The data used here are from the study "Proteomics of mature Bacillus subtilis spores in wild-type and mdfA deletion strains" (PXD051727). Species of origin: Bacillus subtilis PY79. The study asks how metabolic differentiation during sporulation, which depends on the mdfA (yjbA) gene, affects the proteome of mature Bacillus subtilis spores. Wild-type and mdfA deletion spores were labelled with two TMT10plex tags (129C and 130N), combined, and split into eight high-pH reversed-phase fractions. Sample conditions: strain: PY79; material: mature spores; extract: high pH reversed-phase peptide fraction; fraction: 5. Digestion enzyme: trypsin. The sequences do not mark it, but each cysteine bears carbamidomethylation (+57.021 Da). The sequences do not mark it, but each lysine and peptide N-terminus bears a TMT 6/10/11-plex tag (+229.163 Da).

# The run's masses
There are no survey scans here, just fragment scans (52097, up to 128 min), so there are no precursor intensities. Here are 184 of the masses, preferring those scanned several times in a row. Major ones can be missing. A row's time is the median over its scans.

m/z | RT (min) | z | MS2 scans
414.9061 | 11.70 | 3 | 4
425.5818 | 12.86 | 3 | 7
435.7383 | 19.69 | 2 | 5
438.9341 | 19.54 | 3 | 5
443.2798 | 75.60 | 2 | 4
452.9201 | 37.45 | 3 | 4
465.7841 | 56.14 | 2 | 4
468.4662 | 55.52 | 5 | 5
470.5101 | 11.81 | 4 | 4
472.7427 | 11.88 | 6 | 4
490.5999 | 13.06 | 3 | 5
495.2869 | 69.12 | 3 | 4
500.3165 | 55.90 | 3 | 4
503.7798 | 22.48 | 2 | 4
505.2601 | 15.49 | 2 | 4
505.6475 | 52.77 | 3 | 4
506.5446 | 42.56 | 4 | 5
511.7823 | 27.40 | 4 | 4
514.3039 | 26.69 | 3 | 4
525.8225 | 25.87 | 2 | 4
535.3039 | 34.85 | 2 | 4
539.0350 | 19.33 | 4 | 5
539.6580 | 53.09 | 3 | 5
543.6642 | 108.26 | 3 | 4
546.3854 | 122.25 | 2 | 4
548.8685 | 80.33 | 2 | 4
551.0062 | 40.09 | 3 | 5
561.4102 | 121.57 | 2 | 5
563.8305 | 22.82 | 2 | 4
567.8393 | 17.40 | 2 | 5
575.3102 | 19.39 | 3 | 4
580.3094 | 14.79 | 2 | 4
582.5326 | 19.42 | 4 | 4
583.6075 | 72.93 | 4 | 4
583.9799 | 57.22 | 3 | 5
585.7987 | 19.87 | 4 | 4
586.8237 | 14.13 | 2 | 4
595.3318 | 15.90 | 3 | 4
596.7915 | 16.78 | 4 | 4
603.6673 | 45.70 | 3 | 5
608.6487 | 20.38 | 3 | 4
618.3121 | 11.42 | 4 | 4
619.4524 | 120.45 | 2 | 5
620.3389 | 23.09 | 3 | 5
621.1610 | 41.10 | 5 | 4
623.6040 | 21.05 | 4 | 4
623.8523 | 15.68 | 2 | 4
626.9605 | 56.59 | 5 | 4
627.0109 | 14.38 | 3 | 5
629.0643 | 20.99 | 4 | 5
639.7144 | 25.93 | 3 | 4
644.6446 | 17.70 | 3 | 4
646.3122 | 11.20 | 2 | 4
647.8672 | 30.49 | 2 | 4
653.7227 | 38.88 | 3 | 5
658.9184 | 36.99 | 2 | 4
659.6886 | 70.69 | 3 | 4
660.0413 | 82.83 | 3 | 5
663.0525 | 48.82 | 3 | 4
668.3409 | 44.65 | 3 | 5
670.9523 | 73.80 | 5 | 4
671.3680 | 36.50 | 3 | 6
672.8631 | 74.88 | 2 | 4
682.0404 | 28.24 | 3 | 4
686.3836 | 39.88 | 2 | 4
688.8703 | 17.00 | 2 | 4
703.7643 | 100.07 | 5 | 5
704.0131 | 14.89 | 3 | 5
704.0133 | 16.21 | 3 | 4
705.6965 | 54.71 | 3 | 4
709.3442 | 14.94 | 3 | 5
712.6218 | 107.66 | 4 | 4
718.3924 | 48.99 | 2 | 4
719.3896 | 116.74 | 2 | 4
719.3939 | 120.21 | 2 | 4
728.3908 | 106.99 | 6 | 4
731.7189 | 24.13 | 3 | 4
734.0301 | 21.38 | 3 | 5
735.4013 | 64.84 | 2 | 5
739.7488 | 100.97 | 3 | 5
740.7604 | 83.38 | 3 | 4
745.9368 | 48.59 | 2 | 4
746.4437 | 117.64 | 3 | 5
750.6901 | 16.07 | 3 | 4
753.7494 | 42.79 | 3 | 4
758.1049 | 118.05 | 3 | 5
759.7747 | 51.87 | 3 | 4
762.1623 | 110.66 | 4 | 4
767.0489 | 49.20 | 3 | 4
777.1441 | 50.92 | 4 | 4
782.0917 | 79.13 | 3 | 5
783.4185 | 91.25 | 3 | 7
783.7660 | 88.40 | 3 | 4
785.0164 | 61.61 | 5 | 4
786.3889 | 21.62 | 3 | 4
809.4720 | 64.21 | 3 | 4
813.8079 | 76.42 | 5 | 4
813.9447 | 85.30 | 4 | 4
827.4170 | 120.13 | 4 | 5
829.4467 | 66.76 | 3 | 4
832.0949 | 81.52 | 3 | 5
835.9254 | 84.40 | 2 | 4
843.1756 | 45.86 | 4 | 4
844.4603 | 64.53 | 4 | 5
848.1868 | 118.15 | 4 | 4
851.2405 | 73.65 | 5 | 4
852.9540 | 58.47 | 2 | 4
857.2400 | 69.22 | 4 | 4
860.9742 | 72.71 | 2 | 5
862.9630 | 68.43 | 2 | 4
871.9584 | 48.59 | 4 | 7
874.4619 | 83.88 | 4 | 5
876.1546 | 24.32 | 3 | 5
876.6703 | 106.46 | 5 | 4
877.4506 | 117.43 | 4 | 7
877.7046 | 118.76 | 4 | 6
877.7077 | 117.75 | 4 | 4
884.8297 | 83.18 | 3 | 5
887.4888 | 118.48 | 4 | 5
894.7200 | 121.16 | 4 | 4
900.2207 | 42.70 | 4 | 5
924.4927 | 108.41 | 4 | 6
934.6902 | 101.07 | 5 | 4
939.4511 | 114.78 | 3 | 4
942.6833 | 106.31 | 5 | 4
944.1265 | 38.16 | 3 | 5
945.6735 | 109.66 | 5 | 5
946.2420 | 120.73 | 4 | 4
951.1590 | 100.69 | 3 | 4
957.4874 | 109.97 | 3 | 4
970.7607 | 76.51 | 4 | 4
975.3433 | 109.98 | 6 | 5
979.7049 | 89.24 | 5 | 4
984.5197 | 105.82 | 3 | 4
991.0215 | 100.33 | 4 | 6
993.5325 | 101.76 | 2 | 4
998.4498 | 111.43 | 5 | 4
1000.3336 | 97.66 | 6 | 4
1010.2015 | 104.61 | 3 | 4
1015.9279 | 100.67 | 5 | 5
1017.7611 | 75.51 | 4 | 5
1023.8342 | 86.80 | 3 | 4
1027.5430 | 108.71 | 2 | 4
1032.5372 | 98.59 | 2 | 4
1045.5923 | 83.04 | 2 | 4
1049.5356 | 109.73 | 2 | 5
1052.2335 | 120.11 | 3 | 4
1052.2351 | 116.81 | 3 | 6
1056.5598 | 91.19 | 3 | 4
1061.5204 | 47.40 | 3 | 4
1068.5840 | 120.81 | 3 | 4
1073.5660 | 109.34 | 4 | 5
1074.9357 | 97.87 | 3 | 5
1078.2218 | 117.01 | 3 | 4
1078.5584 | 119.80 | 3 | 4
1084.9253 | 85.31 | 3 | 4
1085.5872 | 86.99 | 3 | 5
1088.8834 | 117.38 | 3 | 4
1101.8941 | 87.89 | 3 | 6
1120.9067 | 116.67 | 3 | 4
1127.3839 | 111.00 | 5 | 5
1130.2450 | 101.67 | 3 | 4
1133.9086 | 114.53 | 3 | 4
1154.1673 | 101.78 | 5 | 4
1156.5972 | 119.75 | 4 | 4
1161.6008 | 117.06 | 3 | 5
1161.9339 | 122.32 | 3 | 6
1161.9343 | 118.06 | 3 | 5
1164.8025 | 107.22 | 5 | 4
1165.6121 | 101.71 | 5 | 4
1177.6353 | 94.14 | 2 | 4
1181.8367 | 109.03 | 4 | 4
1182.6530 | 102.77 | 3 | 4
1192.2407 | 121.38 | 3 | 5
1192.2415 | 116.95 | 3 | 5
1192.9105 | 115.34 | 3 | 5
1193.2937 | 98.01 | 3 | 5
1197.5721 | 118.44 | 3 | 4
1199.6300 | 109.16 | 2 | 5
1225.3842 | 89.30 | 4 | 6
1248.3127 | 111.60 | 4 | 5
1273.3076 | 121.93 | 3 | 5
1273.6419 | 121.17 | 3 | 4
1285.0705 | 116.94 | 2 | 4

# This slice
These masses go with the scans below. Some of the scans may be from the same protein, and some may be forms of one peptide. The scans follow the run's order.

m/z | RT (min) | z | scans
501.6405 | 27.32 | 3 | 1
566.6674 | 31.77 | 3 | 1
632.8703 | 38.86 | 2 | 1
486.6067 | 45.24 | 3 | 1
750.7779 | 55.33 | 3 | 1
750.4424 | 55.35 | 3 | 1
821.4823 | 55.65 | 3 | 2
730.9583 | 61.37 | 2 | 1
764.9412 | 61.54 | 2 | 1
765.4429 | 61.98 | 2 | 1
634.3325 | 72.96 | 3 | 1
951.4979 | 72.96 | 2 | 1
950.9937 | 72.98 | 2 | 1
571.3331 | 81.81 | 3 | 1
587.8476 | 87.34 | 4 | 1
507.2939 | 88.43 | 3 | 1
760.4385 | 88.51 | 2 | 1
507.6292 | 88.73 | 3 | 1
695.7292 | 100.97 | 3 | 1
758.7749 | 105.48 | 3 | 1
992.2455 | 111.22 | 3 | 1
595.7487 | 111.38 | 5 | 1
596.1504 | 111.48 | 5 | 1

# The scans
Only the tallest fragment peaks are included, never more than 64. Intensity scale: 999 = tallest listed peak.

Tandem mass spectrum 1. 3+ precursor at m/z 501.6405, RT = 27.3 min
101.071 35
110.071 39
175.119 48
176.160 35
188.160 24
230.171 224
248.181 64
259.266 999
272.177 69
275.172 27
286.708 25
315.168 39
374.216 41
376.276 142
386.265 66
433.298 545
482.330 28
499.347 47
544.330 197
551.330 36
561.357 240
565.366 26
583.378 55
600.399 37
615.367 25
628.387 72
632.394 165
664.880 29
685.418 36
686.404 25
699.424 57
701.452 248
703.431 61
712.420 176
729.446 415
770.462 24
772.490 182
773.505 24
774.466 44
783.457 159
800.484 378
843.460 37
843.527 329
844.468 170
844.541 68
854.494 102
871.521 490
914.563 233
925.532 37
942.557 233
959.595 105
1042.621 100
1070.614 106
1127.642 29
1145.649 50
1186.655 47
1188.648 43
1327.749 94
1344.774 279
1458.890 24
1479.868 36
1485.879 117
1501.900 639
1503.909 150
Marked peaks: 376.28 [y1], 433.30 [y2], 561.36 [y3], 632.39 [y4], 703.43 [y5], 774.47 [y6], 600.40 [b3], 729.45 [b4], 800.48 [b5], 871.52 [b6], 942.56 [b7], 1070.61 [b8], 1127.64 [b9], 544.33 [y3-NH3], 615.37 [y4-NH3], 686.40 [y5-NH3], 482.33 [b2-NH3], 583.38 [b3-NH3], 712.42 [b4-NH3], 783.46 [b5-NH3], 854.49 [b6-NH3], 925.53 [b7-NH3], 701.45 [a4], 772.49 [a5], 843.53 [a6], 914.56 [a7], 1042.62 [a8], 101.07 [Q immonium], 230.17 [cleaved tag]
Peptide call: RLTEAAAQGK (confidence 99%)
Source protein: Uncharacterized protein YpgR (ypgR, P54169)

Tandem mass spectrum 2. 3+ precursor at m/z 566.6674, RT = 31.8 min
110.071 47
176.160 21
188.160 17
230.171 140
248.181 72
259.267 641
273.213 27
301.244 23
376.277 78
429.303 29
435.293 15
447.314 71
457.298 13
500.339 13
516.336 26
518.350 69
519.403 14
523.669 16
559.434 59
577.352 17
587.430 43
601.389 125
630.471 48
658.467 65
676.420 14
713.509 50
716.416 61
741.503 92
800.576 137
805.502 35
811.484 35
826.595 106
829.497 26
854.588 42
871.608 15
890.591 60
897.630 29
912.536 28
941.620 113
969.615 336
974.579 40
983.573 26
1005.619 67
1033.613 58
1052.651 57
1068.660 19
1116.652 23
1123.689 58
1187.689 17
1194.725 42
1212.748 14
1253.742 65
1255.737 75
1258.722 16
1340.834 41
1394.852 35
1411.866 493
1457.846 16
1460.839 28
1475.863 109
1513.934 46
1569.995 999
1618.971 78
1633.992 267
Marked peaks: 376.28 [y1], 447.31 [y2], 518.35 [y3], 587.43 [b1], 658.47 [b2], 805.50 [b3], 1033.61 [b5], 429.30 [y2-H2O], 500.34 [y3-H2O], 601.39 [y4-CH4SO], 716.42 [y5-CH4SO], 829.50 [y6-CH4SO], 741.50 [b3-CH4SO], 854.59 [b4-CH4SO], 969.62 [b5-CH4SO], 1116.65 [b6-CH4SO], 1187.69 [b7-CH4SO], 1258.72 [b8-CH4SO], 559.43 [a1], 630.47 [a2], 1005.62 [a5], 230.17 [cleaved tag]
Peptide call: KAM(+15.99)IDM(+15.99)AAK (confidence 90%)
Source protein: DNA polymerase I (polA, O34996)

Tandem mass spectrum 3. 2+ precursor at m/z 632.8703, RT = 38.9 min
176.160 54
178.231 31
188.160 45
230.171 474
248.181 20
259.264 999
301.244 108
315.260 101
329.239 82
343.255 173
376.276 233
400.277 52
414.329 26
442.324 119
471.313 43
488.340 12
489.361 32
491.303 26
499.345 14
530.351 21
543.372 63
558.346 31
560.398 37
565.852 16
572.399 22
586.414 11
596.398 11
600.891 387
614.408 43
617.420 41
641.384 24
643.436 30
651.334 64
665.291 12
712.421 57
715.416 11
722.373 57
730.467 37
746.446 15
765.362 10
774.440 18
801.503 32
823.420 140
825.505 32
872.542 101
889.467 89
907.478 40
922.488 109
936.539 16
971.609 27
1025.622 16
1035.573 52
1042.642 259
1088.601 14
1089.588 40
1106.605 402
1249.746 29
Marked peaks: 376.28 [y1], 491.30 [y2], 651.33 [y3], 722.37 [y4], 823.42 [y5], 922.49 [y6], 343.26 [b1], 442.32 [b2], 543.37 [b3], 614.41 [b4], 774.44 [b5], 889.47 [b6], 596.40 [b4-H2O], 315.26 [a1], 414.33 [a2], 586.41 [a4], 746.45 [a5], 230.17 [cleaved tag]
Peptide call: LVTACDK (confidence 99%)
Source protein: Putative aminopeptidase YtoP (ytoP, O34924)
Looks chimeric with: VAASM(+15.99)ALK (2+), giving 400.28 [b2], 471.31 [b3], 489.36 [y2], 558.35 [b4], 560.40 [y3], 936.54 [y7]

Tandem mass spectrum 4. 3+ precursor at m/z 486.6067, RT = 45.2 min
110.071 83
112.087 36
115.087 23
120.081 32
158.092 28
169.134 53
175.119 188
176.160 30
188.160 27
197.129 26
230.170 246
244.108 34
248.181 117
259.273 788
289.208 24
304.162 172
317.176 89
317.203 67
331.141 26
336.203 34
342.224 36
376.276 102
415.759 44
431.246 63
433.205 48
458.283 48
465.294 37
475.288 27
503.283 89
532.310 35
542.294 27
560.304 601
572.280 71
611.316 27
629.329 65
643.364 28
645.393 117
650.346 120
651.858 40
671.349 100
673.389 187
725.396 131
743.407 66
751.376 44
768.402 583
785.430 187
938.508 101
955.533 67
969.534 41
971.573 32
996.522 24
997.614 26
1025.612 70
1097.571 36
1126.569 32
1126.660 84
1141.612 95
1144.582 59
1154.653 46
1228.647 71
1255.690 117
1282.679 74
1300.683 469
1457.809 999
Marked peaks: 175.12 [y1], 304.16 [y2], 433.21 [y3], 785.43 [y6], 955.53 [y8], 1141.61 [y9], 317.20 [b1], 503.28 [b2], 560.30 [b3], 673.39 [b4], 1025.61 [b7], 1154.65 [b8], 158.09 [y1-NH3], 572.28 [y4-NH3], 671.35 [y5-NH3], 768.40 [y6-NH3], 938.51 [y8-NH3], 542.29 [b3-H2O], 289.21 [a1], 475.29 [a2], 532.31 [a3], 645.39 [a4], 997.61 [a7], 1126.66 [a8], 1457.81 [precursor], 611.32 [internal-PVREE], 112.09 [R-NH3 immonium], 230.17 [cleaved tag]
Peptide call: SWGIPVREER (confidence 99%)
Source protein: Branched-chain-amino-acid transaminase 1 (ilvE, O31461)

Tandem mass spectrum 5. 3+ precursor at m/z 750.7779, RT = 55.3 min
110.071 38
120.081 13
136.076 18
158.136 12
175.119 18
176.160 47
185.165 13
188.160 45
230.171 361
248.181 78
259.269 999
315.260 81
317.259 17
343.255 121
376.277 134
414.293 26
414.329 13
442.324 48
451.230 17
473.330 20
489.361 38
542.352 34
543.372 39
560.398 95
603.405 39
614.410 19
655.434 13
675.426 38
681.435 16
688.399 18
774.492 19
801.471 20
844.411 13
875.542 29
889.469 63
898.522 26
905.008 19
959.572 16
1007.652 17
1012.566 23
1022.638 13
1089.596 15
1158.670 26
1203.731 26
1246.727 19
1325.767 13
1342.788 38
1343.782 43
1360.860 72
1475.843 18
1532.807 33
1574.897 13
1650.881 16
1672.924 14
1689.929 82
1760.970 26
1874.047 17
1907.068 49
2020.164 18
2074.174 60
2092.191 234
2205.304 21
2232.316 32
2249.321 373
Marked peaks: 376.28 [y1], 489.36 [y2], 560.40 [y3], 675.43 [y4], 774.49 [y5], 875.54 [y6], 1360.86 [y8], 1907.07 [y13], 343.26 [b1], 442.32 [b2], 543.37 [b3], 614.41 [b4], 889.47 [b6], 1246.73 [b7], 1475.84 [b9], 1574.90 [b10], 1689.93 [b11], 1760.97 [b12], 1874.05 [b13], 315.26 [a1], 414.33 [a2], 2249.32 [precursor], 230.17 [cleaved tag]
Peptide call: LVTACDKQTVDAIK selected as M+1 (confidence 99%)
Source protein: Putative aminopeptidase YtoP (ytoP, O34924)

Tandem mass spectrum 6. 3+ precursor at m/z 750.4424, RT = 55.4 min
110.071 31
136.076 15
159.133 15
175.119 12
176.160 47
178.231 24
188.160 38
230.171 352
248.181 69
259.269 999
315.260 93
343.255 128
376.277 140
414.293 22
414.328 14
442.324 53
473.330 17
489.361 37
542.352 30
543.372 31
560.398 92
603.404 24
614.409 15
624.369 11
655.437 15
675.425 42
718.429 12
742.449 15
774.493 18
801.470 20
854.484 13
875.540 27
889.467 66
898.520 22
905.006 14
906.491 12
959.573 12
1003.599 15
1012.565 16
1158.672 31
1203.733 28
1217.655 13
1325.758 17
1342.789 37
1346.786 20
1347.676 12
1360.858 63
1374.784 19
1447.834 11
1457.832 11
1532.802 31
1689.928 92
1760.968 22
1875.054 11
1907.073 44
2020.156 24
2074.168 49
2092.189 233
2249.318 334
Compared with scan 3, this peptide measures about 984.58 Da heavier. Recurring here: that scan's b1, b2, b3, b4, b6 and y1. Moved by the same mass: that scan's y6 to 1907.07 (y13 here).
Marked peaks: 376.28 [y1], 489.36 [y2], 560.40 [y3], 675.43 [y4], 774.49 [y5], 875.54 [y6], 1003.60 [y7], 1360.86 [y8], 1907.07 [y13], 343.26 [b1], 442.32 [b2], 543.37 [b3], 614.41 [b4], 889.47 [b6], 1374.78 [b8], 1689.93 [b11], 1760.97 [b12], 1457.83 [b9-H2O], 315.26 [a1], 414.33 [a2], 1346.79 [a8], 2249.32 [precursor], 230.17 [cleaved tag]
Peptide call: LVTACDKQTVDAIK (confidence 99%)
Source protein: Putative aminopeptidase YtoP (ytoP, O34924)

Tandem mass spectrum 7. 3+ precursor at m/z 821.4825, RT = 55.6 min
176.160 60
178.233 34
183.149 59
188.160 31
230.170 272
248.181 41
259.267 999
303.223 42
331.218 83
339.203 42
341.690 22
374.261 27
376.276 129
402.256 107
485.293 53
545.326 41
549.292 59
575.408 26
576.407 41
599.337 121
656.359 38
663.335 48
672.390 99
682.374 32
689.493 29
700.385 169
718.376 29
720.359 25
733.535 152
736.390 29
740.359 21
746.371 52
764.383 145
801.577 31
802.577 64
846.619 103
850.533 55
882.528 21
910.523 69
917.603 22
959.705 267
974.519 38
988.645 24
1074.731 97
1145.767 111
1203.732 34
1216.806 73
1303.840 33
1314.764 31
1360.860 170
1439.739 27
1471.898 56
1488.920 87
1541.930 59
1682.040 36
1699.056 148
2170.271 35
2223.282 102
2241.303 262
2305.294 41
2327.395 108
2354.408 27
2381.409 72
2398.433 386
Marked peaks: 376.28 [y1], 733.54 [y2], 846.62 [y3], 959.71 [y4], 1074.73 [y5], 1145.77 [y6], 1216.81 [y7], 1303.84 [y8], 1360.86 [y9], 1488.92 [y10], 1699.06 [y12], 331.22 [b1], 402.26 [b2], 549.29 [b3], 663.34 [b4], 764.38 [b5], 974.52 [b7], 1471.90 [y10-NH3], 1682.04 [y12-NH3], 485.29 [b3-CH4SO], 599.34 [b4-CH4SO], 700.39 [b5-CH4SO], 746.37 [b5-H2O], 910.52 [b7-CH4SO], 1439.74 [b13-CH4SO], 303.22 [a1], 374.26 [a2], 736.39 [a5], 339.20 [internal-PIQ], 230.17 [cleaved tag]
Peptide call: TAM(+15.99)NTPIQGSAADIIKK (confidence 99%)
Source protein: DNA polymerase I (polA, O34996)

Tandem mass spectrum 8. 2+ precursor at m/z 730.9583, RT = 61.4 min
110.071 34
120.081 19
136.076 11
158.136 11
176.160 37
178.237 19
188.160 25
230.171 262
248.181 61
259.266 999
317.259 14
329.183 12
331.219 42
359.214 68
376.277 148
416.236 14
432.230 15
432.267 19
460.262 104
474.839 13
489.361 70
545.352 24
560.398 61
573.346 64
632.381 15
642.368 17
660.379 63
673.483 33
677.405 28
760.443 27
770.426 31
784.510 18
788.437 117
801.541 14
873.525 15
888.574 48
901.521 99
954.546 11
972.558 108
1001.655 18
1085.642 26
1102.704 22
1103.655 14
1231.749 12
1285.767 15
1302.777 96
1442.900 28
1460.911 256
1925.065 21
Marked peaks: 376.28 [y1], 489.36 [y2], 560.40 [y3], 673.48 [y4], 801.54 [y5], 888.57 [y6], 1001.66 [y7], 1102.70 [y8], 359.21 [b1], 460.26 [b2], 573.35 [b3], 660.38 [b4], 788.44 [b5], 901.52 [b6], 972.56 [b7], 1085.64 [b8], 784.51 [y5-NH3], 642.37 [b4-H2O], 770.43 [b5-H2O], 954.55 [b7-H2O], 331.22 [a1], 432.27 [a2], 545.35 [a3], 632.38 [a4], 760.44 [a5], 873.53 [a6], 1460.91 [precursor], 329.18 [internal-LSQ], 230.17 [cleaved tag]
Peptide call: ETLSQLAIK (confidence 99%)
Source protein: RNA-binding protein KhpB (khpB, Q01620)

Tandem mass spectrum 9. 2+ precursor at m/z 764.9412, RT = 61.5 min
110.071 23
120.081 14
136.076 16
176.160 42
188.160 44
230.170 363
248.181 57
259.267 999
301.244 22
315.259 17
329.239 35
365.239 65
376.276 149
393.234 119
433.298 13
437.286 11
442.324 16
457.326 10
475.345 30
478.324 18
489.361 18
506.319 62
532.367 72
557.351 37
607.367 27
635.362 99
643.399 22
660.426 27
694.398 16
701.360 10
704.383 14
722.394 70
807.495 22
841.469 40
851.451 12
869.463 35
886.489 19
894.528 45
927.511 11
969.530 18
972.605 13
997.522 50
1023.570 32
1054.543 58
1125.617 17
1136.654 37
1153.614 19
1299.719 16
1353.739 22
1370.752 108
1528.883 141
Marked peaks: 376.28 [y1], 475.35 [y2], 532.37 [y3], 660.43 [y4], 807.50 [y5], 894.53 [y6], 1023.57 [y7], 1136.65 [y8], 393.23 [b1], 506.32 [b2], 635.36 [b3], 722.39 [b4], 869.46 [b5], 997.52 [b6], 1054.54 [b7], 1153.61 [b8], 643.40 [y4-NH3], 704.38 [b4-H2O], 851.45 [b5-H2O], 365.24 [a1], 478.32 [a2], 607.37 [a3], 694.40 [a4], 841.47 [a5], 969.53 [a6], 1125.62 [a8], 1528.88 [precursor], 120.08 [F immonium], 136.08 [Y immonium], 230.17 [cleaved tag]
Peptide call: YLESFQGVK (confidence 99%)
Source protein: DNA polymerase I (polA, O34996)

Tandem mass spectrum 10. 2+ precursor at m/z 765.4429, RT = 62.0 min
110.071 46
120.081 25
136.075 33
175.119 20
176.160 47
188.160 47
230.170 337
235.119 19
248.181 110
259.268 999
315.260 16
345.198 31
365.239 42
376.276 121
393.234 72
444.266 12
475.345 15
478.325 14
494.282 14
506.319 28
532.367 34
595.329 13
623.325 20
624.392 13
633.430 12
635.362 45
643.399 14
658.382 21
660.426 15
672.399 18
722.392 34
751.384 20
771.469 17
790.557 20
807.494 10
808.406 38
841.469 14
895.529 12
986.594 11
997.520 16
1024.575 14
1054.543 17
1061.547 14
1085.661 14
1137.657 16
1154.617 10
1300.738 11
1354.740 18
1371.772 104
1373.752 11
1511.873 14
Marked peaks: 376.28 [y1], 475.35 [y2], 532.37 [y3], 660.43 [y4], 807.49 [y5], 393.23 [b1], 506.32 [b2], 635.36 [b3], 722.39 [b4], 997.52 [b6], 1054.54 [b7], 643.40 [y4-NH3], 365.24 [a1], 478.33 [a2], 120.08 [F immonium], 136.08 [Y immonium], 230.17 [cleaved tag]
Peptide call: YLESFQGVK selected as M+1 (confidence 99%)
Source protein: DNA polymerase I (polA, O34996)

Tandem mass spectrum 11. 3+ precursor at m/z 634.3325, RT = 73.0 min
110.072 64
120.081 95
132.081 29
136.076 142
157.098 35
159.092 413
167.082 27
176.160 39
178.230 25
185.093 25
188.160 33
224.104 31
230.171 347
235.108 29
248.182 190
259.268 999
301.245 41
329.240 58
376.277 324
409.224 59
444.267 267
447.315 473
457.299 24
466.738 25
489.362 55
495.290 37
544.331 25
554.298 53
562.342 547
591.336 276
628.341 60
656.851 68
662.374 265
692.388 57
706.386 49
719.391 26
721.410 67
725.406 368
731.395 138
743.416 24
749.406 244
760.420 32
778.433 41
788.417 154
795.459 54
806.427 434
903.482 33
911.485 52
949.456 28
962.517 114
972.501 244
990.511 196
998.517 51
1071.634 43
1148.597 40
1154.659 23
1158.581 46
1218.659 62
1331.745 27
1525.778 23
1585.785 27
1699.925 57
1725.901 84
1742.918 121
Marked peaks: 376.28 [y1], 447.32 [y2], 562.34 [y3], 725.41 [y4], 911.49 [y5], 998.52 [y6], 329.24 [b1], 444.27 [b2], 591.34 [b3], 662.37 [b4], 749.41 [b5], 806.43 [b6], 903.48 [b7], 990.51 [b8], 544.33 [y3-H2O], 731.40 [b5-H2O], 788.42 [b6-H2O], 972.50 [b8-H2O], 1158.58 [b9-H2O], 301.25 [a1], 721.41 [a5], 778.43 [a6], 962.52 [a8], 157.10 [internal-PS-CO], 167.08 [internal-PS-H2O], 185.09 [internal-PS], 120.08 [F immonium], 136.08 [Y immonium], 159.09 [W immonium], 230.17 [cleaved tag]
Peptide call: VDFASGPSWYDAK (confidence 99%)
Source protein: DNA polymerase I (polA, O34996)

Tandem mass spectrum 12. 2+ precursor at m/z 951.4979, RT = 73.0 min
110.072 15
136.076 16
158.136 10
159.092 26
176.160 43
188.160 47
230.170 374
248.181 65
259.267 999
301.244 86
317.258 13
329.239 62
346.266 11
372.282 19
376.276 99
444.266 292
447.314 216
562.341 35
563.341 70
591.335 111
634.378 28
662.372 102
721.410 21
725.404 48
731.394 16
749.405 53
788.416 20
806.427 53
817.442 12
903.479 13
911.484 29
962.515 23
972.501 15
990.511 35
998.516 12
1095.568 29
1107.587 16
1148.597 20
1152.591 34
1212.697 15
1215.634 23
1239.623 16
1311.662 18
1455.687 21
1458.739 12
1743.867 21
Marked peaks: 376.28 [y1], 447.31 [y2], 562.34 [y3], 725.40 [y4], 911.48 [y5], 998.52 [y6], 1095.57 [y7], 1152.59 [y8], 1239.62 [y9], 329.24 [b1], 444.27 [b2], 591.34 [b3], 662.37 [b4], 749.41 [b5], 806.43 [b6], 903.48 [b7], 990.51 [b8], 731.39 [b5-H2O], 788.42 [b6-H2O], 972.50 [b8-H2O], 301.24 [a1], 563.34 [a3], 634.38 [a4], 721.41 [a5], 962.52 [a8], 136.08 [Y immonium], 159.09 [W immonium], 230.17 [cleaved tag]
Peptide call: VDFASGPSWYDAK selected as M+1 (confidence 99%)
Source protein: DNA polymerase I (polA, O34996)

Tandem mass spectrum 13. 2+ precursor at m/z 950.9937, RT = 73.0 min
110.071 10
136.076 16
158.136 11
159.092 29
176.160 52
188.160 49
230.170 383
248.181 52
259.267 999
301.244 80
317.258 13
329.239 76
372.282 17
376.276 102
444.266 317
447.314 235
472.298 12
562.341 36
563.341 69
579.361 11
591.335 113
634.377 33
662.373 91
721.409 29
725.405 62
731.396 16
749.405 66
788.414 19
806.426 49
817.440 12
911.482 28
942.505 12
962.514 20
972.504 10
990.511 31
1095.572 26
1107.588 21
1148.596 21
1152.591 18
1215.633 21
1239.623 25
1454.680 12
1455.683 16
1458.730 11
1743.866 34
The same neutral mass as scan 11, in a different charge state and at about the same time. Recurring here: that scan's b5, b6, b8, y1, y2, y3, y4 and y5.
Marked peaks: 376.28 [y1], 447.31 [y2], 562.34 [y3], 725.41 [y4], 911.48 [y5], 1095.57 [y7], 1152.59 [y8], 1239.62 [y9], 329.24 [b1], 444.27 [b2], 591.34 [b3], 662.37 [b4], 749.41 [b5], 806.43 [b6], 990.51 [b8], 1454.68 [b11], 731.40 [b5-H2O], 788.41 [b6-H2O], 972.50 [b8-H2O], 301.24 [a1], 563.34 [a3], 634.38 [a4], 721.41 [a5], 962.51 [a8], 136.08 [Y immonium], 159.09 [W immonium], 230.17 [cleaved tag], 1455.68 [b11 13C]
Peptide call: VDFASGPSWYDAK (confidence 99%)
Source protein: DNA polymerase I (polA, O34996)

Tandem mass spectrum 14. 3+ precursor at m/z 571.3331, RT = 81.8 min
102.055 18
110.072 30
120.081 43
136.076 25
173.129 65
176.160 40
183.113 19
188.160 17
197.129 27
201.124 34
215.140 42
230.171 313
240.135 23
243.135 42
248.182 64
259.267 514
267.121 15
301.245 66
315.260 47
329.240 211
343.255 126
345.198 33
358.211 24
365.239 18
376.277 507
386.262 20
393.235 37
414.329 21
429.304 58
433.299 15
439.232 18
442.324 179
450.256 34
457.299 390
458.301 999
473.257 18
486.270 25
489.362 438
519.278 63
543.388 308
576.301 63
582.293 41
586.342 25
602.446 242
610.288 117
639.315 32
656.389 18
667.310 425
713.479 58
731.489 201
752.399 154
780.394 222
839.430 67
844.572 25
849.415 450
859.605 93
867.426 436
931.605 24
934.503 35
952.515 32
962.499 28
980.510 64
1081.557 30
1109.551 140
Marked peaks: 376.28 [y1], 489.36 [y2], 602.45 [y3], 731.49 [y4], 844.57 [y5], 931.61 [y6], 393.24 [b1], 450.26 [b2], 610.29 [b3], 667.31 [b4], 780.39 [b5], 867.43 [b6], 980.51 [b7], 1109.55 [b8], 713.48 [y4-H2O], 457.30 [y6-H2O++], 849.42 [b6-H2O], 962.50 [b7-H2O], 365.24 [a1], 582.29 [a3], 639.32 [a4], 752.40 [a5], 839.43 [a6], 952.52 [a7], 1081.56 [a8], 173.13 [internal-LS-CO], 183.11 [internal-LS-H2O], 201.12 [internal-LS], 215.14 [internal-IE-CO], 243.14 [internal-IE], 102.06 [E immonium], 136.08 [Y immonium], 230.17 [cleaved tag]
Peptide call: YGCGLSIELLK selected as M+1 (confidence 99%)
Source protein: Putative aminopeptidase YtoP (ytoP, O34924)

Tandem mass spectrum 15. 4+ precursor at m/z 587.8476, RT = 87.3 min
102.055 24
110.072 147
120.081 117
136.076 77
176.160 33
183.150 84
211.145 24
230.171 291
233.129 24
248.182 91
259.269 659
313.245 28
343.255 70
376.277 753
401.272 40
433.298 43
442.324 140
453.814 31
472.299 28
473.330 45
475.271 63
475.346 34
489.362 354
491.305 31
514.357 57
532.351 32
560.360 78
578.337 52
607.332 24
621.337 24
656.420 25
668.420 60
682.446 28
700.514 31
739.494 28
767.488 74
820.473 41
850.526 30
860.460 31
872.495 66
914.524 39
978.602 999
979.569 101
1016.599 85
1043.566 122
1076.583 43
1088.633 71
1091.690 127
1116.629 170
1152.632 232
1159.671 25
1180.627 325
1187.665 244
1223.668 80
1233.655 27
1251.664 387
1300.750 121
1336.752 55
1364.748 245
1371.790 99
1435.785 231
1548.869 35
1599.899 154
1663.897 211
Marked peaks: 376.28 [y1], 489.36 [y2], 343.26 [b1], 442.32 [b2], 668.42 [b4], 767.49 [b5], 914.52 [b6], 1043.57 [b7], 1180.63 [b8], 1251.66 [b9], 1364.75 [b10], 1435.79 [b11], 1548.87 [b12], 1663.90 [b13], 850.53 [b6-CH4SO], 979.57 [b7-CH4SO], 1116.63 [b8-CH4SO], 1187.67 [b9-CH4SO], 1233.66 [b9-H2O], 1300.75 [b10-CH4SO], 1371.79 [b11-CH4SO], 1599.90 [b13-CH4SO], 739.49 [a5], 1152.63 [a8], 1223.67 [a9], 1336.75 [a10], 102.06 [E immonium], 110.07 [H immonium], 230.17 [cleaved tag]
Peptide call: LVPEVM(+15.99)EHALALDVPLK (confidence 99%)
Source protein: DNA polymerase I (polA, O34996)

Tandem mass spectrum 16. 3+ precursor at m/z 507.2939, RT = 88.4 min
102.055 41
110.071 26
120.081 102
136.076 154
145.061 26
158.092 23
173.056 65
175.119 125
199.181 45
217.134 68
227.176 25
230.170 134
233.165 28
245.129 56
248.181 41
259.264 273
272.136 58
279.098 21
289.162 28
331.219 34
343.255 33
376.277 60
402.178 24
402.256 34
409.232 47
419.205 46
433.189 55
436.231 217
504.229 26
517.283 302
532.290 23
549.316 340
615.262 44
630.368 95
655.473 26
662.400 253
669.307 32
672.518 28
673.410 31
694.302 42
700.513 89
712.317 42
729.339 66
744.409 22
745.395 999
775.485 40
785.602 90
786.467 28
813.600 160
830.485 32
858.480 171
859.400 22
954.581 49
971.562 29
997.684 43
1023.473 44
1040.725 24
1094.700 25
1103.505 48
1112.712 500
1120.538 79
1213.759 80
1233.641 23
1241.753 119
Marked peaks: 175.12 [y1], 289.16 [y2], 436.23 [y3], 549.32 [y4], 662.40 [y5], 775.49 [y6], 331.22 [b1], 402.26 [b2], 517.28 [b3], 630.37 [b4], 745.40 [b5], 858.48 [b6], 971.56 [b7], 158.09 [y1-NH3], 272.14 [y2-NH3], 419.21 [y3-NH3], 532.29 [y4-NH3], 830.49 [a6], 199.18 [internal-IL-CO], 227.18 [internal-IL], 120.08 [F immonium], 230.17 [cleaved tag]
Peptide call: TADLDILLFNR (confidence 99%)
Source protein: 2-amino-4-hydroxy-6-hydroxymethyldihydropteridine pyrophosphokinase (folK, P29252)

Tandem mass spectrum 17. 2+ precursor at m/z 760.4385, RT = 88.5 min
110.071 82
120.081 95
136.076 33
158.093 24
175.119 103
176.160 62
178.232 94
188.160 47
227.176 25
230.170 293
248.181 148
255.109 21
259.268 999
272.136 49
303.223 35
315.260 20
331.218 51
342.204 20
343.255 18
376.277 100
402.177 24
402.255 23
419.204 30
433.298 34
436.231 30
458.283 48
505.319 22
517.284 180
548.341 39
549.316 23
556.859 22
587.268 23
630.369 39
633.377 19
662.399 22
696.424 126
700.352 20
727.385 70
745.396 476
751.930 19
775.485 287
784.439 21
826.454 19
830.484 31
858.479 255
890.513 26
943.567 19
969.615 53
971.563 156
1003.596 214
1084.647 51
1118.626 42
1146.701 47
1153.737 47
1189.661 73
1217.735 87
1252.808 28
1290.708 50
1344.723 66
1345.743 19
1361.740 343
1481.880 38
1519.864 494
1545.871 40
Same neutral mass as scan 16, in a different charge state and at about the same time. Recurring here: that scan's b5, b6, b7, y1, y3, y4, y5 and y6.
Marked peaks: 175.12 [y1], 436.23 [y3], 549.32 [y4], 662.40 [y5], 775.49 [y6], 890.51 [y7], 1003.60 [y8], 1118.63 [y9], 1189.66 [y10], 331.22 [b1], 402.26 [b2], 517.28 [b3], 630.37 [b4], 745.40 [b5], 858.48 [b6], 971.56 [b7], 1084.65 [b8], 158.09 [y1-NH3], 272.14 [y2-NH3], 419.20 [y3-NH3], 727.39 [b5-H2O], 303.22 [a1], 830.48 [a6], 943.57 [a7], 751.93 [precursor-NH3++], 1519.86 [precursor], 342.20 [internal-LDI], 120.08 [F immonium], 230.17 [cleaved tag]
Peptide call: TADLDILLFNR (confidence 99%)
Source protein: 2-amino-4-hydroxy-6-hydroxymethyldihydropteridine pyrophosphokinase (folK, P29252)

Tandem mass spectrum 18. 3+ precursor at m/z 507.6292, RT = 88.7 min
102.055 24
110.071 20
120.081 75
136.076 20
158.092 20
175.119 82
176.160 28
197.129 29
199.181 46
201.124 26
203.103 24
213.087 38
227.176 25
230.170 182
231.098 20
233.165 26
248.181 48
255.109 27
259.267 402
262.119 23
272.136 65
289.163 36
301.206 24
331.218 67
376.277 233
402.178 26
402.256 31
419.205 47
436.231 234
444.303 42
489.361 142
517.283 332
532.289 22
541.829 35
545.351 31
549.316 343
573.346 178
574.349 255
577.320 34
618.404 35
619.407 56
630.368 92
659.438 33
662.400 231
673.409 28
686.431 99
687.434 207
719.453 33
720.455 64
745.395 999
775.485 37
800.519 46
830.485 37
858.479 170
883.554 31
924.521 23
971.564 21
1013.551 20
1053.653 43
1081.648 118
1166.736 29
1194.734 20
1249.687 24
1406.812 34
Marked peaks: 175.12 [y1], 289.16 [y2], 436.23 [y3], 549.32 [y4], 662.40 [y5], 775.49 [y6], 331.22 [b1], 402.26 [b2], 517.28 [b3], 630.37 [b4], 745.40 [b5], 858.48 [b6], 971.56 [b7], 158.09 [y1-NH3], 272.14 [y2-NH3], 419.21 [y3-NH3], 532.29 [y4-NH3], 830.49 [a6], 199.18 [internal-IL-CO], 227.18 [internal-IL], 262.12 [internal-FN], 120.08 [F immonium], 230.17 [cleaved tag]
Peptide call: TADLDILLFNR selected as M+1 (confidence 99%)
Source protein: 2-amino-4-hydroxy-6-hydroxymethyldihydropteridine pyrophosphokinase (folK, P29252)

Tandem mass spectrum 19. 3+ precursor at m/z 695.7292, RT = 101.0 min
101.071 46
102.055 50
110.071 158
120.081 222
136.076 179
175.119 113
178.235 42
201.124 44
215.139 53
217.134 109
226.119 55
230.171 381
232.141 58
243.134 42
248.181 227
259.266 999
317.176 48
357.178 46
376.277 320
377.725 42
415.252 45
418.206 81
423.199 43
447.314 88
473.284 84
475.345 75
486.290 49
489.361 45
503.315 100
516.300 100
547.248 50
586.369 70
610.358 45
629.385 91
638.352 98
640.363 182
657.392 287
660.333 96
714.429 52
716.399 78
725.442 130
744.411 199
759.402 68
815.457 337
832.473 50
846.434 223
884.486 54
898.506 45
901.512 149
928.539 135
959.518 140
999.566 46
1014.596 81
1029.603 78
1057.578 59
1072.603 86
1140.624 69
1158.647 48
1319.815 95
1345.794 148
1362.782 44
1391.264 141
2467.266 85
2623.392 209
Marked peaks: 175.12 [y1], 473.28 [y4], 586.37 [y5], 714.43 [y6], 1029.60 [y9], 1158.65 [y10], 415.25 [b2], 516.30 [b3], 629.39 [b4], 1140.62 [b9-NH3], 101.07 [Q immonium], 102.06 [E immonium], 230.17 [cleaved tag]
Peptide call: GQTLNALETLTQLALNR (confidence 90%)
Source protein: RNA-binding protein KhpB (khpB, Q01620)

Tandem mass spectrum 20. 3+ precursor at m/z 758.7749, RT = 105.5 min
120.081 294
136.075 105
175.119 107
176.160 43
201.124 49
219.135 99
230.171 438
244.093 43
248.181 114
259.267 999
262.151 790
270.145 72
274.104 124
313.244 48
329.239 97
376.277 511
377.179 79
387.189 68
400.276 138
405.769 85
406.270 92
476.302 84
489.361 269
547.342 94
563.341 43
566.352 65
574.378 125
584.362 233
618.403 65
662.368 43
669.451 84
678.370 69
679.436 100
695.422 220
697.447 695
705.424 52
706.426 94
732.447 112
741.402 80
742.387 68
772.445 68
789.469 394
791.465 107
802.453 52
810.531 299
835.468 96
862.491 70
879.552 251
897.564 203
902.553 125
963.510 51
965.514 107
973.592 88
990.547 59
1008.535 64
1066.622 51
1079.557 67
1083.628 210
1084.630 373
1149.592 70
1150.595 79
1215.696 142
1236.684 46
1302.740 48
Marked peaks: 376.28 [y1], 489.36 [y2], 618.40 [y3], 732.45 [y4], 789.47 [y5], 902.55 [y6], 973.59 [y7], 329.24 [b1], 400.28 [b2], 584.36 [b4], 697.45 [b5], 810.53 [b6], 897.56 [b7], 1083.63 [b9], 772.45 [y5-NH3], 566.35 [b4-H2O], 679.44 [b5-H2O], 879.55 [b7-H2O], 669.45 [a5], 201.12 [internal-SI], 244.09 [internal-NE], 274.10 [internal-SAD], 387.19 [internal-LSAD], 120.08 [F immonium], 230.17 [cleaved tag]
Peptide call: VAPSILSADFAALGNEIK (confidence 99%)
Source protein: Ribulose-phosphate 3-epimerase (rpe, O34557)

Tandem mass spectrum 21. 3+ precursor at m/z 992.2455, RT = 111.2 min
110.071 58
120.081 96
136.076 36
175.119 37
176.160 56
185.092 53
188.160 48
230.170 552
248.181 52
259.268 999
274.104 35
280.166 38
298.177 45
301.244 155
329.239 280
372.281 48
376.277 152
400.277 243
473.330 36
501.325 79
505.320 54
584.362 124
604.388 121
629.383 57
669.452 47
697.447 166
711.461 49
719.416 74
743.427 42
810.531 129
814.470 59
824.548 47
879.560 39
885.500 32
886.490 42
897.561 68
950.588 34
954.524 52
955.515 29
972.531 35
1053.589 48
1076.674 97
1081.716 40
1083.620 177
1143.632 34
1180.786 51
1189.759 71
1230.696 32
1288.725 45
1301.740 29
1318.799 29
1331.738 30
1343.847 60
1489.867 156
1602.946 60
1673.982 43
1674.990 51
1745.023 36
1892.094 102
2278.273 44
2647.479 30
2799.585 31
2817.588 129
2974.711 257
Compared with scan 20, this peptide measures about 700.41 Da heavier. Recurring here: scan 20's b1, b2, b4, b5, b6, b7, b9 and y1. Shifted by that mass: that scan's y2 to 1189.76 (y6 here), y3 to 1318.80 (y7 here), y5 to 1489.87 (y9 here), y6 to 1602.95 (y10 here), y7 to 1673.98 (y11 here).
Marked peaks: 376.28 [y1], 505.32 [y2], 604.39 [y3], 719.42 [y4], 1076.67 [y5], 1189.76 [y6], 1318.80 [y7], 1489.87 [y9], 1602.95 [y10], 1673.98 [y11], 1745.02 [y12], 1892.09 [y13], 2278.27 [y17], 329.24 [b1], 400.28 [b2], 584.36 [b4], 697.45 [b5], 810.53 [b6], 897.56 [b7], 1083.62 [b9], 1230.70 [b10], 1301.74 [b11], 879.56 [b7-H2O], 950.59 [b8-H2O], 301.24 [a1], 372.28 [a2], 669.45 [a5], 2974.71 [precursor], 185.09 [internal-PS], 274.10 [internal-SAD], 280.17 [internal-PSI-H2O], 298.18 [internal-PSI], 120.08 [F immonium], 230.17 [cleaved tag], 1674.99 [y11 13C]
Peptide call: VAPSILSADFAALGNEIKDVEK (confidence 99%)
Source protein: Ribulose-phosphate 3-epimerase (rpe, O34557)

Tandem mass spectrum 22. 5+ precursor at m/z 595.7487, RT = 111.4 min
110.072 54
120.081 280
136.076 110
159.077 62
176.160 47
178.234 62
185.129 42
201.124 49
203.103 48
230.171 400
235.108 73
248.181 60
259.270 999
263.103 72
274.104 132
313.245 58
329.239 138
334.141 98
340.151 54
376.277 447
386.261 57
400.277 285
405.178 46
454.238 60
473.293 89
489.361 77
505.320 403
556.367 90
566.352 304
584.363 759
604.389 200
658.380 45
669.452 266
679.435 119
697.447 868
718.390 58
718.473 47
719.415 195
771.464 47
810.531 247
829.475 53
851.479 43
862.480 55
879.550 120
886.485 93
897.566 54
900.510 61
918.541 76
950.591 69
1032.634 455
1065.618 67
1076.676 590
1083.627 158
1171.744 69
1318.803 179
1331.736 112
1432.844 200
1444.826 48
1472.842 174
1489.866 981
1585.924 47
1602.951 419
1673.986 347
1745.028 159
Same neutral mass as scan 21, in a different charge state and at about the same time. The peaks in common include scan 21's y3, y4, y5, y7, y9, y10, y11 and y12.
Marked peaks: 376.28 [y1], 505.32 [y2], 604.39 [y3], 719.42 [y4], 1076.68 [y5], 1318.80 [y7], 1432.84 [y8], 1489.87 [y9], 1602.95 [y10], 1673.99 [y11], 1745.03 [y12], 329.24 [b1], 400.28 [b2], 584.36 [b4], 697.45 [b5], 810.53 [b6], 897.57 [b7], 1083.63 [b9], 1171.74 [y6-H2O], 1472.84 [y9-NH3], 1585.92 [y10-NH3], 566.35 [b4-H2O], 679.44 [b5-H2O], 879.55 [b7-H2O], 950.59 [b8-H2O], 1065.62 [b9-H2O], 556.37 [a4], 669.45 [a5], 159.08 [internal-SA], 185.13 [internal-AL], 201.12 [internal-SI], 235.11 [internal-DF-CO], 263.10 [internal-DF], 274.10 [internal-SAD], 334.14 [internal-ADF], 405.18 [internal-ADFA], 473.29 [internal-KD], 120.08 [F immonium], 230.17 [cleaved tag]
Peptide call: VAPSILSADFAALGNEIKDVEK (confidence 99%)
Source protein: Ribulose-phosphate 3-epimerase (rpe, O34557)

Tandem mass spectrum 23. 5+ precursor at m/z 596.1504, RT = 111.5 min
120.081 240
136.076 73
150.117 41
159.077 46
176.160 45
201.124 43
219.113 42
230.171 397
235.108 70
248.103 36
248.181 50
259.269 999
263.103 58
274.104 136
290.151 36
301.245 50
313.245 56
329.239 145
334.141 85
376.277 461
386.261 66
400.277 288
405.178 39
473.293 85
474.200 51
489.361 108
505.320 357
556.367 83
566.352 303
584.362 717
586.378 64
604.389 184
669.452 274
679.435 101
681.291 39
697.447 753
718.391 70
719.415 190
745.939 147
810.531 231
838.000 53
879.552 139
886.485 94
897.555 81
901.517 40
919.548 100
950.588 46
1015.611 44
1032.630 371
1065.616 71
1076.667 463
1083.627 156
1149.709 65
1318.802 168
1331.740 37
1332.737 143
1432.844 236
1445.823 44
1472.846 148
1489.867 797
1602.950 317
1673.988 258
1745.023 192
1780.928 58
Marked peaks: 376.28 [y1], 505.32 [y2], 604.39 [y3], 719.42 [y4], 1076.67 [y5], 1318.80 [y7], 1432.84 [y8], 1489.87 [y9], 1602.95 [y10], 1673.99 [y11], 1745.02 [y12], 329.24 [b1], 400.28 [b2], 584.36 [b4], 697.45 [b5], 810.53 [b6], 897.56 [b7], 1083.63 [b9], 586.38 [y3-H2O], 1472.85 [y9-NH3], 566.35 [b4-H2O], 679.44 [b5-H2O], 879.55 [b7-H2O], 950.59 [b8-H2O], 1065.62 [b9-H2O], 301.25 [a1], 556.37 [a4], 669.45 [a5], 159.08 [internal-SA], 201.12 [internal-SI], 219.11 [internal-FA], 235.11 [internal-DF-CO], 263.10 [internal-DF], 274.10 [internal-SAD], 290.15 [internal-FAA], 334.14 [internal-ADF], 405.18 [internal-ADFA], 473.29 [internal-KD], 120.08 [F immonium], 230.17 [cleaved tag]
Peptide call: VAPSILSADFAALGNEIKDVEK selected as M+2 (confidence 99%)
Source protein: Ribulose-phosphate 3-epimerase (rpe, O34557)

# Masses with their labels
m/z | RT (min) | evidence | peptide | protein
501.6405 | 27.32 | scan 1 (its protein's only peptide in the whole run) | RLTEAAAQGK | ypgR (rests on one peptide)
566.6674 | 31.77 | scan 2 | KAM(+15.99)IDM(+15.99)AAK | polA
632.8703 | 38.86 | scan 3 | LVTACDK | ytoP
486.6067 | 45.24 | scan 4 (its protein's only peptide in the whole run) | SWGIPVREER | ilvE (rests on one peptide)
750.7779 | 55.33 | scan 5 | LVTACDKQTVDAIK selected as M+1 | ytoP
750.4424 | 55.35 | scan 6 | LVTACDKQTVDAIK | ytoP
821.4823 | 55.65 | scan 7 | TAM(+15.99)NTPIQGSAADIIKK | polA
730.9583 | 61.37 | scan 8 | ETLSQLAIK | khpB
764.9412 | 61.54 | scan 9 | YLESFQGVK | polA
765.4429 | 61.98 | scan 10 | YLESFQGVK selected as M+1 | polA
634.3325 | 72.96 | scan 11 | VDFASGPSWYDAK | polA
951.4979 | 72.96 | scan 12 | VDFASGPSWYDAK selected as M+1 | polA
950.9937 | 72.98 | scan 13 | VDFASGPSWYDAK | polA
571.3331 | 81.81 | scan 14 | YGCGLSIELLK selected as M+1 | ytoP
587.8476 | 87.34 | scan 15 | LVPEVM(+15.99)EHALALDVPLK | polA
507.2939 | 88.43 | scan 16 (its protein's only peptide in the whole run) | TADLDILLFNR | folK (rests on one peptide)
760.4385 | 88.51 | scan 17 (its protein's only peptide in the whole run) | TADLDILLFNR | folK (rests on one peptide)
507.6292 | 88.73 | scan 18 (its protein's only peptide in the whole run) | TADLDILLFNR selected as M+1 | folK (rests on one peptide)
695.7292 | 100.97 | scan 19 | GQTLNALETLTQLALNR | khpB
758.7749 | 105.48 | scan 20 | VAPSILSADFAALGNEIK | rpe
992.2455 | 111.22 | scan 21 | VAPSILSADFAALGNEIKDVEK | rpe
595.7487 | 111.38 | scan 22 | VAPSILSADFAALGNEIKDVEK | rpe
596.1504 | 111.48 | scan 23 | VAPSILSADFAALGNEIKDVEK selected as M+2 | rpe

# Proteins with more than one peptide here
- Scans 2, 7, 9, 10, 11, 12, 13 and 15: 5 peptides of DNA polymerase I (polA, O34996). These scans cover residues 743-751, 794-818 and 851-880 of its 880 residues.
- Scans 3, 5, 6 and 14: 3 peptides of Putative aminopeptidase YtoP (ytoP, O34924). These scans cover residues 183-193 and 341-354 of its 357 residues.
- Scans 8 and 19: 2 peptides of RNA-binding protein KhpB (khpB, Q01620). These scans cover residues 107-123 and 144-152 of its 208 residues.
- Scans 20, 21, 22 and 23: 2 peptides of Ribulose-phosphate 3-epimerase (rpe, O34557). These scans cover residues 4-25 of its 217 residues.